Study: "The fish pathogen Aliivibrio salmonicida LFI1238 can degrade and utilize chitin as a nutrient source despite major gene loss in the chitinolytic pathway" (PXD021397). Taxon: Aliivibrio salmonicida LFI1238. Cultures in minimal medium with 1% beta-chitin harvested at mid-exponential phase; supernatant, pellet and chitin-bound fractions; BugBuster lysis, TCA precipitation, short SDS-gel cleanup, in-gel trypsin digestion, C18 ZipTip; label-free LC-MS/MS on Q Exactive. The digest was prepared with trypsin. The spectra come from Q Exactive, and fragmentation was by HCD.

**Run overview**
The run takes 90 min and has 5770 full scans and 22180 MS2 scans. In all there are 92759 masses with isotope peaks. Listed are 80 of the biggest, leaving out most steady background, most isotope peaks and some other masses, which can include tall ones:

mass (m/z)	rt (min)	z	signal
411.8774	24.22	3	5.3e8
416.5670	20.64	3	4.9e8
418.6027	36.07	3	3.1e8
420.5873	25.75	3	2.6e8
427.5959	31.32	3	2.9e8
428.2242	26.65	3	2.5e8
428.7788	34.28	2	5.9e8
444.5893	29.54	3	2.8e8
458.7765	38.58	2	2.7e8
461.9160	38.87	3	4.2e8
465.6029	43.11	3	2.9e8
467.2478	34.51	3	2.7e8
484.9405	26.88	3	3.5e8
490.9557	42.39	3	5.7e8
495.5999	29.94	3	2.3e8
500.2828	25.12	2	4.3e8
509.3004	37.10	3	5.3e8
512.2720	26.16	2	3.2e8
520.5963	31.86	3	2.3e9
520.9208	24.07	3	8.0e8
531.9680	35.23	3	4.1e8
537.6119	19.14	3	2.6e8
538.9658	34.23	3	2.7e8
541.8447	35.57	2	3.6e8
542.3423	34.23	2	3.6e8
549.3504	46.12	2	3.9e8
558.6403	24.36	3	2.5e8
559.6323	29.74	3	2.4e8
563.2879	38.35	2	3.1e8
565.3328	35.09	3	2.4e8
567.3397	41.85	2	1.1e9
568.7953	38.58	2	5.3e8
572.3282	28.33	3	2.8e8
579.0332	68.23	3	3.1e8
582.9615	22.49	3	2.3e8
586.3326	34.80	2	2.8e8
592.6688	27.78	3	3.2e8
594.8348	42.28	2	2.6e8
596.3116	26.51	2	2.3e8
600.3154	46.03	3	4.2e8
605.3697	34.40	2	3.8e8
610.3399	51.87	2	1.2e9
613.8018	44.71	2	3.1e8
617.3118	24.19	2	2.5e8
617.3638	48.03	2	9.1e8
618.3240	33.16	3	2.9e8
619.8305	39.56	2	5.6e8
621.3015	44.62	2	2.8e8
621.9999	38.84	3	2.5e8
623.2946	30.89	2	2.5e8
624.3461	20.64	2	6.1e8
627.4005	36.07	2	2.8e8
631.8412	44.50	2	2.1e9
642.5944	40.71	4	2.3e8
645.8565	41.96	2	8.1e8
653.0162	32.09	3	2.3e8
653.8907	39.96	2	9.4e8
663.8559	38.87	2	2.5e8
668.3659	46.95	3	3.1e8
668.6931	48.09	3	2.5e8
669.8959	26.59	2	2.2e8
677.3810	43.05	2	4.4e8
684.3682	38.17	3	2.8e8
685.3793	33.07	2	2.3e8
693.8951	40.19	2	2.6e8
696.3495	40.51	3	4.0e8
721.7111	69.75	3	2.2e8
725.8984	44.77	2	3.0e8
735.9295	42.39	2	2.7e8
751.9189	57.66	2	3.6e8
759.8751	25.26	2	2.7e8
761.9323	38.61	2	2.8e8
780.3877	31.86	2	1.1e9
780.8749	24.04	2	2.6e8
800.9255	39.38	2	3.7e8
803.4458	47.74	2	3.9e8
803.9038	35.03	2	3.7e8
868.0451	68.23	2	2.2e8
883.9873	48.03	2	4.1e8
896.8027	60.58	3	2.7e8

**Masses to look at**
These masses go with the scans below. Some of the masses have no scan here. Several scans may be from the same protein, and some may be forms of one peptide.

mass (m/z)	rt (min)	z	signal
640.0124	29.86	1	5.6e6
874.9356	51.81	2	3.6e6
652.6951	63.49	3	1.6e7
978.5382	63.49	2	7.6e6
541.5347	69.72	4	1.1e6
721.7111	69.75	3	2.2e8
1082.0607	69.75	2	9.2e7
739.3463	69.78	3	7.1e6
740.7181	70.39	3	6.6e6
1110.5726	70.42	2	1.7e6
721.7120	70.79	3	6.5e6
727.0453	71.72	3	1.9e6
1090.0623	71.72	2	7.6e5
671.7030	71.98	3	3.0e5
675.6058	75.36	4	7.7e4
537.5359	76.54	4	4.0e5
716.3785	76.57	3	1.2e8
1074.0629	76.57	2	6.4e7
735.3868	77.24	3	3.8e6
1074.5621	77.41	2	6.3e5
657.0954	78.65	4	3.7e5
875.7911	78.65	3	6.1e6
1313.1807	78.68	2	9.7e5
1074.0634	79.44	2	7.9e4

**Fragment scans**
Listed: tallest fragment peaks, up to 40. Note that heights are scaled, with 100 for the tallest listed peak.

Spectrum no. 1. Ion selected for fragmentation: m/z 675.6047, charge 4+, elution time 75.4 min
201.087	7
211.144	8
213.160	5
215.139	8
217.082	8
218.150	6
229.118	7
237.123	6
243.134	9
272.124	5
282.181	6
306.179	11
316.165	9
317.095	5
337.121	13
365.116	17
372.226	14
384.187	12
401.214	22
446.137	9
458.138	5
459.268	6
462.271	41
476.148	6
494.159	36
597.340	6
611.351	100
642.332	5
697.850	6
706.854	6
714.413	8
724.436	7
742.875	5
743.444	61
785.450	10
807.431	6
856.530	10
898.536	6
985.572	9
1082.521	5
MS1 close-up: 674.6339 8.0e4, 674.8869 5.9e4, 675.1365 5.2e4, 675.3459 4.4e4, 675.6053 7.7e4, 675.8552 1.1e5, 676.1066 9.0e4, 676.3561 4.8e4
Plausible peptides:
* [Carbamidomethyl]-QWEDKIIELAEALDTYIPLPER: 15%
* QWEDK[Carbamidomethyl]IIELAEALDTYIPLPER: 10%
The site of the modification is ambiguous.
Protein: Elongation factor Tu (tuf, B6ENS0), if the peptide is right
Fragment annotation for the leading candidate:
611.351,y(5)
401.214,y(3)
384.187,y(3)-NH3
306.179,y(5)^2
724.436,y(6)
706.854,b(11)^2
697.850,b(11)-H2O^2
642.332,b(10)^2
1082.521,b(8)-NH3
272.124,int AEA

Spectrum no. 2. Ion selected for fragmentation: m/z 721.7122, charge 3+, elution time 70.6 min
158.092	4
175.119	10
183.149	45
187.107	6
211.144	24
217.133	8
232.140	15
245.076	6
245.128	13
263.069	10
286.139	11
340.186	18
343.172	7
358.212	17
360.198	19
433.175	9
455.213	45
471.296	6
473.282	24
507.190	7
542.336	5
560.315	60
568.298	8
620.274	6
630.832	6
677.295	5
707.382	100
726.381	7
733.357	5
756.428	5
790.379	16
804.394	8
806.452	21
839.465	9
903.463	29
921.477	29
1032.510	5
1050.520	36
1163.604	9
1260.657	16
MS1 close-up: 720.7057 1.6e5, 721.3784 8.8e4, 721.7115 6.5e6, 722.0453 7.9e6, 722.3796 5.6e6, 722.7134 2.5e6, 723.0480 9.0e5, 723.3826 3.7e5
Plausible peptides:
* AVDM[Oxidation]PFLLPIEDVFSIQGR: 99%
Protein: Elongation factor Tu (tuf, B6ENS0)
Fragment annotation:
707.382,y(6)
560.315,y(5)
183.149,int LP-CO
455.213,int PIED
1050.520,y(9)
903.463,b(8)
921.477,y(8)
211.144,int LP
473.282,y(4)
806.452,y(7)
360.198,y(3)
340.186,int PIE
358.212,int PFL
1260.657,y(11)
790.379,b(7)
232.140,y(2)
245.128,int PF
286.139,b(3)
263.069,int DM[Oxidation]
175.119,y(1)
433.175,b(4)
839.465,b(8)-CH4SO
1163.604,y(10)
217.133,int PF-CO
507.190,int DM[Oxidation]PF
726.381,b(7)-CH4SO
343.172,y(3)-NH3
471.296,int PFLL
245.076,int ED
630.832,y(11)^2
1032.510,y(9)-H2O
677.295,b(6)
158.092,y(1)-NH3

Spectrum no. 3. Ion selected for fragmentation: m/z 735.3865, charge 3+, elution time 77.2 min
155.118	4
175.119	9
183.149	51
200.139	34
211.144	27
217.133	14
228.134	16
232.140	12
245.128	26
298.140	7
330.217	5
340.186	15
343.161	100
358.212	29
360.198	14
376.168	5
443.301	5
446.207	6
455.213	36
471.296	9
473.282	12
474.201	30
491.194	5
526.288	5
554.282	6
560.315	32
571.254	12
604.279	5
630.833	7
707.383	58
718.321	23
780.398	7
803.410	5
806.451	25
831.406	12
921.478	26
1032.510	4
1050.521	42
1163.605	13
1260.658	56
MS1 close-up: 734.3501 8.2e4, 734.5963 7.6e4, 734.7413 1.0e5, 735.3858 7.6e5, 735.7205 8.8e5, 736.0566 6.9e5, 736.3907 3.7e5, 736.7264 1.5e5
Compared with scan 2, this peptide measures about 41.02 Da heavier. Shared peaks include that scan's y(5), y(6), y(7), y(8), y(9), y(10), y(11) and y(11)^2. Moved by the same mass: scan 2's b(4) to 474.201, b(6) to 718.321, b(7) to 831.406.
Plausible peptides:
* [Carbamidomethyl]-AVDMPFLLPIEDVFSIQGR: 75%
Protein: Elongation factor Tu (tuf, B6ENS0), if the peptide is right
Fragment annotation:
343.161,b(3)
707.383,y(6)
1260.658,y(11)
183.149,int LP-CO
1050.521,y(9)
455.213,int PIED
200.139,a(2)
560.315,y(5)
474.201,b(4)
358.212,int PFL
211.144,int LP
921.478,y(8)
245.128,int PF
806.451,y(7)
718.321,b(6)
228.134,b(2)
340.186,int PIE
360.198,y(3)
217.133,int PF-CO
1163.605,y(10)
473.282,y(4)
831.406,b(7)
232.140,y(2)
571.254,b(5)
471.296,int PFLL
175.119,y(1)
630.833,y(11)^2
554.282,int PIEDV
446.207,a(4)
803.410,a(7)
491.194,int DMPF
376.168,int MPF
1032.510,y(9)-H2O

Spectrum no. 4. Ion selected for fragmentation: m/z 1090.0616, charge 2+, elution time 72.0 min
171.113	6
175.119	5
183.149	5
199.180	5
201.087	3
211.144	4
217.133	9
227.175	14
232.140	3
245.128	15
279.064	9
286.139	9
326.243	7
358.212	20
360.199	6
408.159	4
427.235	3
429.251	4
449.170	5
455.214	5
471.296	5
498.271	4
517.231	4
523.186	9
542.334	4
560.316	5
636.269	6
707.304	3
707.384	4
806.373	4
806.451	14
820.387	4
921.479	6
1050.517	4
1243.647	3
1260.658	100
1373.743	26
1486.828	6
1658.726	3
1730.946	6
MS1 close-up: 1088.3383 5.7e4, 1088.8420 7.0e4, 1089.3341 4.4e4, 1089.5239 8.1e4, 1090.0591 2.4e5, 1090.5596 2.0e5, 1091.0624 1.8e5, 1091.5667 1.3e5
Compared with scan 2, this peptide measures about 15.99 Da heavier. Shared peaks include scan 2's y(2), y(3), y(5), y(6), y(7), y(8), y(9) and y(11). Shifted by that mass: scan 2's b(4) to 449.170, b(7) to 806.373.
Plausible peptides:
* AVDM[Dioxidation]PFLLPIEDVFSIQGR: 90%
Protein: Elongation factor Tu (tuf, B6ENS0)
Fragment annotation:
1260.658,y(11)
1373.743,y(12)
358.212,int PFL
245.128,int PF
227.175,int LL
806.451,y(7)
217.133,int PF-CO
279.064,int DM[Dioxidation]
286.139,b(3)
523.186,int DM[Dioxidation]PF
360.199,y(3)
1486.828,y(13)
171.113,b(2)
1730.946,y(15)
921.479,y(8)
183.149,int LP-CO
175.119,y(1)
449.170,b(4)
560.316,y(5)
471.296,int PFLL
199.180,int LL-CO
455.214,int PIED
707.384,y(6)
806.373,b(7)
408.159,int M[Dioxidation]PF
211.144,int LP
1050.517,y(9)
232.140,y(2)

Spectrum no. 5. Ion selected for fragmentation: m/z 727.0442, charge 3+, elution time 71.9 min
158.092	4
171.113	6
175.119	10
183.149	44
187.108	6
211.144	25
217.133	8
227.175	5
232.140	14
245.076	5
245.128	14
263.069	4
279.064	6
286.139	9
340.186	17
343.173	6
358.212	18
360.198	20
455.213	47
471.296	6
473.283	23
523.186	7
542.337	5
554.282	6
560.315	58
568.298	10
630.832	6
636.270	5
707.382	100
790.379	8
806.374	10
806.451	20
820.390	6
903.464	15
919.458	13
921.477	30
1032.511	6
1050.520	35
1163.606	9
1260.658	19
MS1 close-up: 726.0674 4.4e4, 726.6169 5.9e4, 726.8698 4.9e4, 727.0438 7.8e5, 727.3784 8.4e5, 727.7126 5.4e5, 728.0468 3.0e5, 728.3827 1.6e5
Same neutral mass as scan 4, at another charge and at about the same time. The peaks in common include that scan's y(2), y(3), y(5), y(6), y(7), y(8), y(9) and y(11).
Plausible peptides:
* AVDM[Dioxidation]PFLLPIEDVFSIQGR: 85%
Protein: Elongation factor Tu (tuf, B6ENS0)
Fragment annotation:
707.382,y(6)
560.315,y(5)
455.213,int PIED
183.149,int LP-CO
1050.520,y(9)
921.477,y(8)
211.144,int LP
473.283,y(4)
806.451,y(7)
360.198,y(3)
1260.658,y(11)
358.212,int PFL
340.186,int PIE
903.464,y(8)-H2O
232.140,y(2)
245.128,int PF
919.458,b(8)
806.374,b(7)
175.119,y(1)
286.139,b(3)
1163.606,y(10)
217.133,int PF-CO
523.186,int DM[Dioxidation]PF
1032.511,y(9)-H2O
279.064,int DM[Dioxidation]
171.113,b(2)
343.173,y(3)-NH3
630.832,y(11)^2
471.296,int PFLL
554.282,int PIEDV
245.076,int ED
227.175,int LL
158.092,y(1)-NH3

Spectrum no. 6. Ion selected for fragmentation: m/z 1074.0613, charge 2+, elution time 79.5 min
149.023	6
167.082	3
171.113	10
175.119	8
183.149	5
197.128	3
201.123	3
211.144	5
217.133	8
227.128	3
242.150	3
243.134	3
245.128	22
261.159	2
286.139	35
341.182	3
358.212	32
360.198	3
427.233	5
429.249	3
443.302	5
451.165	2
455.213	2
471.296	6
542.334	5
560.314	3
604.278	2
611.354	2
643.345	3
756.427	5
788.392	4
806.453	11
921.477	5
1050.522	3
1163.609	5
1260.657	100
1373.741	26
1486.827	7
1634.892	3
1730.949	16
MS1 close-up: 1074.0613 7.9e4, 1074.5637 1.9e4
Compared with scan 2, this peptide measures about 16.01 Da lighter. The peaks in common include that scan's y(1), y(3), y(5), y(7), y(8), y(9), y(10) and y(11).
Plausible peptides:
* AVDMPFLLPIEDVFSIQGR: 99%
Protein: Elongation factor Tu (tuf, B6ENS0)
Fragment annotation:
1260.657,y(11)
286.139,b(3)
358.212,int PFL
1373.741,y(12)
245.128,int PF
1730.949,y(15)
806.453,y(7)
171.113,b(2)
175.119,y(1)
217.133,int PF-CO
1486.827,y(13)
471.296,int PFLL
211.144,int LP
1163.609,y(10)
921.477,y(8)
183.149,int LP-CO
242.150,int IQ
201.123,int SI
243.134,int IE
1050.522,y(9)
360.198,y(3)
560.314,y(5)
455.213,int PIED
261.159,int FL

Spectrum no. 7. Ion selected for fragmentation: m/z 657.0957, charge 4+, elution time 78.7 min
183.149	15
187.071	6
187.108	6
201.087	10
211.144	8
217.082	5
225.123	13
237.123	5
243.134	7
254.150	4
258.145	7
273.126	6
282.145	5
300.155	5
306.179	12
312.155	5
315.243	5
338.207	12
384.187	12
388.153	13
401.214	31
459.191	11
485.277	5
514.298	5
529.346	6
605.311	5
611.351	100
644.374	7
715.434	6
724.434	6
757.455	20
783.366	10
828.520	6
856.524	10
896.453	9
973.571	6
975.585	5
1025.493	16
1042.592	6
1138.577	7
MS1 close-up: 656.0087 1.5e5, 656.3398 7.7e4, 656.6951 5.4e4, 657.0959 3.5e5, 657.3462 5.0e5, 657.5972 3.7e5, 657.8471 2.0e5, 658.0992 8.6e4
Plausible peptides:
* [Gln->pyro-Glu]-QWEDKIIELAEALDTYIPLPER: 90%
Protein: Elongation factor Tu (tuf, B6ENS0)
Fragment annotation:
611.351,y(5)
401.214,y(3)
1025.493,b(8)
183.149,int IP-CO
225.123,int IE-H2O
384.187,y(3)-NH3
306.179,y(5)^2
783.366,b(6)
201.087,int AE
896.453,b(7)
211.144,int IP
1138.577,b(9)
243.134,int IE
724.434,y(6)
1042.592,y(18)^2
605.311,b(10)^2
514.298,y(4)
217.082,int DT
300.155,int ALD

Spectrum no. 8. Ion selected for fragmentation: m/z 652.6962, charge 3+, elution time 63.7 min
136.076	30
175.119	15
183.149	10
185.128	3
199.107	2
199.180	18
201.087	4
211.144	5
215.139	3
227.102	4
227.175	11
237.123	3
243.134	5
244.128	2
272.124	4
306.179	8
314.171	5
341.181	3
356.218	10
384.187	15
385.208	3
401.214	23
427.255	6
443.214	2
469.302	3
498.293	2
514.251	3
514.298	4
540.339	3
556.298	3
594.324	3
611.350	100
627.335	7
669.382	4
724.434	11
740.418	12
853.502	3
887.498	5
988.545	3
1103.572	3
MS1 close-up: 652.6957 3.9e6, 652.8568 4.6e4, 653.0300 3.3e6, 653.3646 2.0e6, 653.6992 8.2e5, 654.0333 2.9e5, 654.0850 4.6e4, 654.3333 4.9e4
Relative to scan 7, the neutral mass is about 669.29 Da lighter. Recurring here: that scan's y(3), y(4), y(5), y(5)^2 and y(6). Shifted by that mass: that scan's b(9) to 469.302 (b(4) here).
Plausible peptides:
* IIELAEALDTYIPLPER: 99%
Protein: Elongation factor Tu (tuf, B6ENS0)
Fragment annotation:
611.350,y(5)
136.076,immonium Y
401.214,y(3)
199.180,a(2)
384.187,y(3)-NH3
175.119,y(1)
740.418,b(7)
724.434,y(6)
227.175,b(2)
183.149,int IP-CO
356.218,b(3)
306.179,y(5)^2
427.255,int IELA
211.144,int IP
243.134,int IE
887.498,y(7)
314.171,int ELA
227.102,int PE
669.382,b(6)
201.087,int AE
272.124,int AEA
514.298,y(4)
853.502,b(8)
540.339,b(5)
185.128,int LA
215.139,int IE-CO
469.302,b(4)
988.545,y(8)
594.324,y(5)-NH3
1103.572,y(9)
385.208,int LAEA
199.107,int PE-CO
443.214,int ELAE

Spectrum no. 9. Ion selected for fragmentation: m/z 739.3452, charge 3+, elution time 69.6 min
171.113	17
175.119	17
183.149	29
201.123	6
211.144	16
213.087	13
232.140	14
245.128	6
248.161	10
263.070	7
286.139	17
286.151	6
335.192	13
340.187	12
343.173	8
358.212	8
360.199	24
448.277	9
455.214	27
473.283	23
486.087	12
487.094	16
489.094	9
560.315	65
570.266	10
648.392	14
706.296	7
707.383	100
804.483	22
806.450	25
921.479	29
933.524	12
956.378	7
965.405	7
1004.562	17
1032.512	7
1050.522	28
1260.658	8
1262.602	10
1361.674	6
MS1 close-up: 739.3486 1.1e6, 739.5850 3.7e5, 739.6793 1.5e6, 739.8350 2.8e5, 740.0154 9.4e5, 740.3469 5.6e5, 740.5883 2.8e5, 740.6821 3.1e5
Compared with scan 2, the neutral mass is about 52.90 Da heavier. Shared peaks include that scan's y(3), y(4), y(5), y(6), y(7), y(8), y(9) and y(11). Moved by the same mass: scan 2's b(8) to 956.378.
Plausible peptides:
* AVDM[Oxidation]PFLLPIEDVFSIQGR + an iron(III) ion in place of three protons (+52.911 Da) (site open): 90%
Protein: Elongation factor Tu (tuf, B6ENS0)
Fragment annotation:
707.383,y(6)
560.315,y(5)
183.149,int LP-CO
921.479,y(8)
1050.522,y(9)
455.214,int PIED
806.450,y(7)
360.199,y(3)
473.283,y(4)
175.119,y(1)
171.113,b(2)
211.144,int LP
232.140,y(2)
340.187,int PIE
486.087,b(4)
1260.658,y(11)
343.173,y(3)-NH3
358.212,int PFL
956.378,b(8)
1032.512,y(9)-H2O
245.128,int PF
201.123,int SI

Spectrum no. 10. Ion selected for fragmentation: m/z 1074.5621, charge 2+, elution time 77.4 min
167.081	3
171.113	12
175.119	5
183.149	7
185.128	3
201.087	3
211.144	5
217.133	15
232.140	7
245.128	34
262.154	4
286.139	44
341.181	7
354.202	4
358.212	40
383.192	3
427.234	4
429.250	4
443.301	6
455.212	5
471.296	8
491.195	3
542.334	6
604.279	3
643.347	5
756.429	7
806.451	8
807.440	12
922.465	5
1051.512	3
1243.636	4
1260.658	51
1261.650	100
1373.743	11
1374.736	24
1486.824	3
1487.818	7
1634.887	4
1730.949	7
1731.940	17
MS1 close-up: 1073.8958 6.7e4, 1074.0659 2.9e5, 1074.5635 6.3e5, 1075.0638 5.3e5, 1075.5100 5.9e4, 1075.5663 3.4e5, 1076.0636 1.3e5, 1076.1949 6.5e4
Against scan 6, this peptide measures about 1.00 Da heavier. Shared peaks include that scan's b(2), b(3) and y(1). Moved by the same mass: that scan's y(7) to 807.440, y(8) to 922.465, y(9) to 1051.512, y(11) to 1261.650, y(12) to 1374.736.
Plausible peptides:
* AVDMPFLLPIEDVFSIQ[Deamidated]GR: 90%
Protein: Elongation factor Tu (tuf, B6ENS0)
Fragment annotation:
1261.650,y(11)
286.139,b(3)
358.212,int PFL
245.128,int PF
1374.736,y(12)
1731.940,y(15)
217.133,int PF-CO
171.113,b(2)
807.440,y(7)
471.296,int PFLL
1487.818,y(13)
232.140,y(2)
183.149,int LP-CO
175.119,y(1)
922.465,y(8)
211.144,int LP
1243.636,y(11)-H2O
1634.887,y(14)
491.195,int DMPF
1051.512,y(9)

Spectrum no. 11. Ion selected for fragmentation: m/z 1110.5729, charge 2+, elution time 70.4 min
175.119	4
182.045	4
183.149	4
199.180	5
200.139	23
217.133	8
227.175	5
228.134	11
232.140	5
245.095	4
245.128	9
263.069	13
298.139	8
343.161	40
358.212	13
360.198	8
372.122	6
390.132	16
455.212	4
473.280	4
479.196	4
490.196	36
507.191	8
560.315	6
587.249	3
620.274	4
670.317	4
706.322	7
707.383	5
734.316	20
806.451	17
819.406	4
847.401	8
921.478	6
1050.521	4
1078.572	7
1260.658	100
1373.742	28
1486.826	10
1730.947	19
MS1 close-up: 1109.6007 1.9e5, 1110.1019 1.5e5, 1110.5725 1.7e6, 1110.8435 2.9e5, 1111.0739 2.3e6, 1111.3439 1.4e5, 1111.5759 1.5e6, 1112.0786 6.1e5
Compared with scan 2, the neutral mass is about 57.02 Da heavier. Recurring here: scan 2's y(3), y(4), y(5), y(6), y(7), y(8), y(9) and y(11). Shifted by that mass: scan 2's b(3) to 343.161, b(4) to 490.196, b(6) to 734.316, b(7) to 847.401.
Plausible peptides:
* [Carbamidomethyl]-AVDM[Oxidation]PFLLPIEDVFSIQGR: 75%
Protein: Elongation factor Tu (tuf, B6ENS0), if the peptide is right
Fragment annotation:
1260.658,y(11)
343.161,b(3)
490.196,b(4)
1373.742,y(12)
200.139,a(2)
734.316,b(6)
1730.947,y(15)
806.451,y(7)
358.212,int PFL
263.069,int DM[Oxidation]
228.134,b(2)
1486.826,y(13)
245.128,int PF
360.198,y(3)
847.401,b(7)
217.133,int PF-CO
507.191,int DM[Oxidation]PF
706.322,a(6)
1078.572,precursor-CH4SO^2
921.478,y(8)
560.315,y(5)
199.180,int LL-CO
232.140,y(2)
227.175,int LL
707.383,y(6)
455.212,int PIED
670.317,b(6)-CH4SO
473.280,y(4)
819.406,a(7)
175.119,y(1)
245.095,int M[Oxidation]P
1050.521,y(9)
587.249,b(5)

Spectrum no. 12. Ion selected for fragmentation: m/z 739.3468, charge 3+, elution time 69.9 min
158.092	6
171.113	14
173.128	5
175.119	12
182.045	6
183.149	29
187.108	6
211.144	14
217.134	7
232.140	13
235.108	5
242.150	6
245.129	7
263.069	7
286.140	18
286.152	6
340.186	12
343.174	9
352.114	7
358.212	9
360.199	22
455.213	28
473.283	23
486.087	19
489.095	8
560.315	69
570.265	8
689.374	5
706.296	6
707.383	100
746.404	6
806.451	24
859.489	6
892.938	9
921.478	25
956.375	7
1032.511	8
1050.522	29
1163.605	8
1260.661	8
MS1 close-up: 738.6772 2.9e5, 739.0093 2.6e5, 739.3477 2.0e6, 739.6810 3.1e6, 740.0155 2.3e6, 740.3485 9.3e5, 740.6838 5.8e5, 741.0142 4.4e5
The same precursor as scan 9 and at about the same time. The peaks in common include that scan's y(3), y(4), y(5), y(6), y(7), y(8), y(9) and y(11).
Plausible peptides:
* AVDM[Oxidation]PFLLPIEDVFSIQGR and an iron(III) ion in place of three protons (+52.911 Da), position not fixed by the fragments: 90%
Protein: Elongation factor Tu (tuf, B6ENS0)
Fragment annotation:
707.383,y(6)
560.315,y(5)
1050.522,y(9)
183.149,int LP-CO
455.213,int PIED
921.478,y(8)
806.451,y(7)
473.283,y(4)
360.199,y(3)
486.087,b(4)
211.144,int LP
171.113,b(2)
232.140,y(2)
175.119,y(1)
340.186,int PIE
343.174,y(3)-NH3
358.212,int PFL
1260.661,y(11)
1032.511,y(9)-H2O
1163.605,y(10)
956.375,b(8)
217.134,int PF-CO
245.129,int PF
242.150,int IQ
158.092,y(1)-NH3
235.108,int FS
689.374,y(6)-H2O

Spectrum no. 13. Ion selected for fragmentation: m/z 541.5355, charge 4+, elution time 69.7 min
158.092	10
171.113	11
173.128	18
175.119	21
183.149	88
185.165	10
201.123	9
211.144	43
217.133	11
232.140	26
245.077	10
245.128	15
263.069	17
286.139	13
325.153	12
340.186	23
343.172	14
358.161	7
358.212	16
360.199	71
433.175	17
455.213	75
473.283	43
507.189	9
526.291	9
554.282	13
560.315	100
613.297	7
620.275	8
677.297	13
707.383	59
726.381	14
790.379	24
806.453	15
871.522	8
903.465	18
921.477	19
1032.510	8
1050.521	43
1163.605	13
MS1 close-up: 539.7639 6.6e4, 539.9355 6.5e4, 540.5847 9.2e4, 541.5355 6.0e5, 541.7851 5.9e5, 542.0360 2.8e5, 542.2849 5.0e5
Same neutral mass as scan 2, at another charge. The peaks in common include scan 2's y(3), y(4), y(5), y(6), y(7), y(8), y(9) and y(10).
Plausible peptides:
* AVDM[Oxidation]PFLLPIEDVFSIQGR: 99%
Protein: Elongation factor Tu (tuf, B6ENS0)
Fragment annotation:
560.315,y(5)
183.149,int LP-CO
455.213,int PIED
360.199,y(3)
707.383,y(6)
473.283,y(4)
211.144,int LP
1050.521,y(9)
232.140,y(2)
790.379,b(7)
340.186,int PIE
175.119,y(1)
921.477,y(8)
173.128,int SI-CO
903.465,b(8)
433.175,b(4)
263.069,int DM[Oxidation]
358.212,int PFL
806.453,y(7)
245.128,int PF
726.381,b(7)-CH4SO
343.172,y(3)-NH3
677.297,b(6)
1163.605,y(10)
286.139,b(3)
554.282,int PIEDV
171.113,b(2)
217.133,int PF-CO
158.092,y(1)-NH3
245.077,int ED
201.123,int SI
507.189,int DM[Oxidation]PF
1032.510,y(9)-H2O
613.297,b(6)-CH4SO
358.161,int IED

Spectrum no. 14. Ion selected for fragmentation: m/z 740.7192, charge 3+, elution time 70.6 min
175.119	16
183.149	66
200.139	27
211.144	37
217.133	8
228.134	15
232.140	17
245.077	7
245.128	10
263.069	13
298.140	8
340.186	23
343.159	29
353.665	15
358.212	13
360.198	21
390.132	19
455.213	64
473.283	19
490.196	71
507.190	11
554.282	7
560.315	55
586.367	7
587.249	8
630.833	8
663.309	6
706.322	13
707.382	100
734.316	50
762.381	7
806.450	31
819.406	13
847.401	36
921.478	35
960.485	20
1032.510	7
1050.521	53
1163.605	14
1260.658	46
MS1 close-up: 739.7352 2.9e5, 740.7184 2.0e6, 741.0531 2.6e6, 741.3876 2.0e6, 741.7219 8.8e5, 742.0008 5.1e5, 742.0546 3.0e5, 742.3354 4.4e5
Against scan 2, this peptide measures about 57.02 Da heavier. The peaks in common include that scan's y(5), y(6), y(7), y(8), y(9), y(10), y(11) and y(11)^2. Shifted by that mass: scan 2's b(3) to 343.159, b(4) to 490.196, b(6) to 734.316, b(7) to 847.401, b(8) to 960.485.
Plausible peptides:
* [Carbamidomethyl]-AVDM[Oxidation]PFLLPIEDVFSIQGR: 75%
Protein: Elongation factor Tu (tuf, B6ENS0), if the peptide is right
Fragment annotation:
707.382,y(6)
490.196,b(4)
183.149,int LP-CO
455.213,int PIED
560.315,y(5)
1050.521,y(9)
734.316,b(6)
1260.658,y(11)
211.144,int LP
847.401,b(7)
921.478,y(8)
806.450,y(7)
343.159,b(3)
200.139,a(2)
340.186,int PIE
360.198,y(3)
960.485,b(8)
473.283,y(4)
232.140,y(2)
175.119,y(1)
228.134,b(2)
1163.605,y(10)
358.212,int PFL
819.406,a(7)
706.322,a(6)
263.069,int DM[Oxidation]
507.190,int DM[Oxidation]PF
245.128,int PF
217.133,int PF-CO
587.249,b(5)
630.833,y(11)^2
1032.510,y(9)-H2O
554.282,int PIEDV
245.077,int ED

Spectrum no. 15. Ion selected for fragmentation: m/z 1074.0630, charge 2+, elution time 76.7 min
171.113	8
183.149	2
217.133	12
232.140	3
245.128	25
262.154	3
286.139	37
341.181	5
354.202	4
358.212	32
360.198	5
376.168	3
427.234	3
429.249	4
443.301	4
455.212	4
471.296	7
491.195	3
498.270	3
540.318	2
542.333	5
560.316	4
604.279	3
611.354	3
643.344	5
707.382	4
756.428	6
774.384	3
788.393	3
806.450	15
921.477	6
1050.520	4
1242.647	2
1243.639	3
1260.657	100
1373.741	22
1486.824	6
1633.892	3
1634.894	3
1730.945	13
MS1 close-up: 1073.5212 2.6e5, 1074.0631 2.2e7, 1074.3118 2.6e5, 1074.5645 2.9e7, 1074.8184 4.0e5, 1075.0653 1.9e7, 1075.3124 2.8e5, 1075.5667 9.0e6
Same precursor as scan 6, but 3 min earlier. Shared peaks include that scan's y(5), y(7), y(8), y(9), y(11), y(12), y(13) and y(15).
Plausible peptides:
* AVDMPFLLPIEDVFSIQGR: 99%
Protein: Elongation factor Tu (tuf, B6ENS0)
Fragment annotation:
1260.657,y(11)
286.139,b(3)
358.212,int PFL
245.128,int PF
1373.741,y(12)
806.450,y(7)
1730.945,y(15)
217.133,int PF-CO
171.113,b(2)
471.296,int PFLL
1486.824,y(13)
921.477,y(8)
360.198,y(3)
560.316,y(5)
707.382,y(6)
455.212,int PIED
1050.520,y(9)
1634.894,y(14) M+1
1243.639,y(11)-NH3
376.168,int MPF
1633.892,y(14)
232.140,y(2)
491.195,int DMPF
774.384,b(7)
1242.647,y(11)-H2O

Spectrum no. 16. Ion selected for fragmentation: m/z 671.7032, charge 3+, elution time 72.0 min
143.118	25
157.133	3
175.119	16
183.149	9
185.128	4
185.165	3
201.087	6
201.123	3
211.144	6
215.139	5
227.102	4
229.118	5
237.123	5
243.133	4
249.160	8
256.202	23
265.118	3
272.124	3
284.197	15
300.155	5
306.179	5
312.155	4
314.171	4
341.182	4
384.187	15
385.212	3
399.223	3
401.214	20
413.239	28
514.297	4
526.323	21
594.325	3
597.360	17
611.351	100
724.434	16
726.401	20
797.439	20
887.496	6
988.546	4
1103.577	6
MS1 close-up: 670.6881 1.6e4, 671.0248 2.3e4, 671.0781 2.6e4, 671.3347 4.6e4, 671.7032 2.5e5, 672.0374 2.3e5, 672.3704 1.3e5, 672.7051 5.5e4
Against scan 8, this peptide measures about 57.02 Da heavier. The peaks in common include scan 8's y(3), y(4), y(5), y(5)^2, y(6), y(7), y(8) and y(9). Shifted by that mass: scan 8's b(2) to 284.197, b(3) to 413.239, b(4) to 526.323, b(5) to 597.360, b(6) to 726.401.
Plausible peptides:
* [Carbamidomethyl]-IIELAEALDTYIPLPER: 75%
Protein: Elongation factor Tu (tuf, B6ENS0), if the peptide is right
Fragment annotation:
611.351,y(5)
413.239,b(3)
143.118,a(1)
256.202,a(2)
526.323,b(4)
726.401,b(6)
401.214,y(3)
797.439,b(7)
597.360,b(5)
724.434,y(6)
175.119,y(1)
384.187,y(3)-NH3
284.197,b(2)
183.149,int IP-CO
887.496,y(7)
211.144,int IP
1103.577,y(9)
201.087,int AE
306.179,y(5)^2
237.123,int TY-CO
229.118,int LD
215.139,int IE-CO
300.155,int ALD
185.128,int LA
243.133,int IE
988.546,y(8)
227.102,int PE
314.171,int ELA
514.297,y(4)
157.133,int LA-CO
272.124,int AEA
201.123,int LD-CO
265.118,int TY
594.325,y(5)-NH3

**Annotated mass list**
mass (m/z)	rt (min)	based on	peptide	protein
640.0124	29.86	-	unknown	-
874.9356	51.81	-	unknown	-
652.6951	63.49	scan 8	IIELAEALDTYIPLPER	tuf
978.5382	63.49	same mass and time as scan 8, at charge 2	IIELAEALDTYIPLPER	tuf
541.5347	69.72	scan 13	AVDM[Oxidation]PFLLPIEDVFSIQGR	tuf
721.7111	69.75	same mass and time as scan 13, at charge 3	AVDM[Oxidation]PFLLPIEDVFSIQGR	tuf
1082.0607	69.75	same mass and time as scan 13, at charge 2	AVDM[Oxidation]PFLLPIEDVFSIQGR	tuf
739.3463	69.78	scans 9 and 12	AVDM[Oxidation]PFLLPIEDVFSIQGR with an iron(III) ion in place of three protons (+52.911 Da); the site is not settled	tuf
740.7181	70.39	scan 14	[Carbamidomethyl]-AVDM[Oxidation]PFLLPIEDVFSIQGR (uncertain)	tuf, if the peptide is right
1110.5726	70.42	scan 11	[Carbamidomethyl]-AVDM[Oxidation]PFLLPIEDVFSIQGR (uncertain)	tuf, if the peptide is right
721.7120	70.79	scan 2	AVDM[Oxidation]PFLLPIEDVFSIQGR	tuf
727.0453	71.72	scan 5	AVDM[Dioxidation]PFLLPIEDVFSIQGR	tuf
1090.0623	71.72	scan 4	AVDM[Dioxidation]PFLLPIEDVFSIQGR	tuf
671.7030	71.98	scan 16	[Carbamidomethyl]-IIELAEALDTYIPLPER (uncertain)	tuf, if the peptide is right
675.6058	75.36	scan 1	[Carbamidomethyl]-QWEDKIIELAEALDTYIPLPER (only a guess)	tuf, if the peptide is right
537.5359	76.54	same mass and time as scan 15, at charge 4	AVDMPFLLPIEDVFSIQGR	tuf
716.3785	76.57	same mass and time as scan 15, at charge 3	AVDMPFLLPIEDVFSIQGR	tuf
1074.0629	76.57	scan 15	AVDMPFLLPIEDVFSIQGR	tuf
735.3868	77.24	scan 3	[Carbamidomethyl]-AVDMPFLLPIEDVFSIQGR (uncertain)	tuf, if the peptide is right
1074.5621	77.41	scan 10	AVDMPFLLPIEDVFSIQ[Deamidated]GR	tuf
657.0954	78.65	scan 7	[Gln->pyro-Glu]-QWEDKIIELAEALDTYIPLPER	tuf
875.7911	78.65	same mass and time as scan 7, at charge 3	[Gln->pyro-Glu]-QWEDKIIELAEALDTYIPLPER	tuf
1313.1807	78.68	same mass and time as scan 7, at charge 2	[Gln->pyro-Glu]-QWEDKIIELAEALDTYIPLPER	tuf
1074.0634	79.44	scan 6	AVDMPFLLPIEDVFSIQGR	tuf

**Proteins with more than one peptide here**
- Scans 2, 4, 5, 6, 7, 8, 9, 10, 12, 13 and 15: 3 peptides of Elongation factor Tu (tuf, B6ENS0). These scans cover residues 184-224 of its 394 residues. Scans 1, 3, 11, 14 and 16 may belong here too.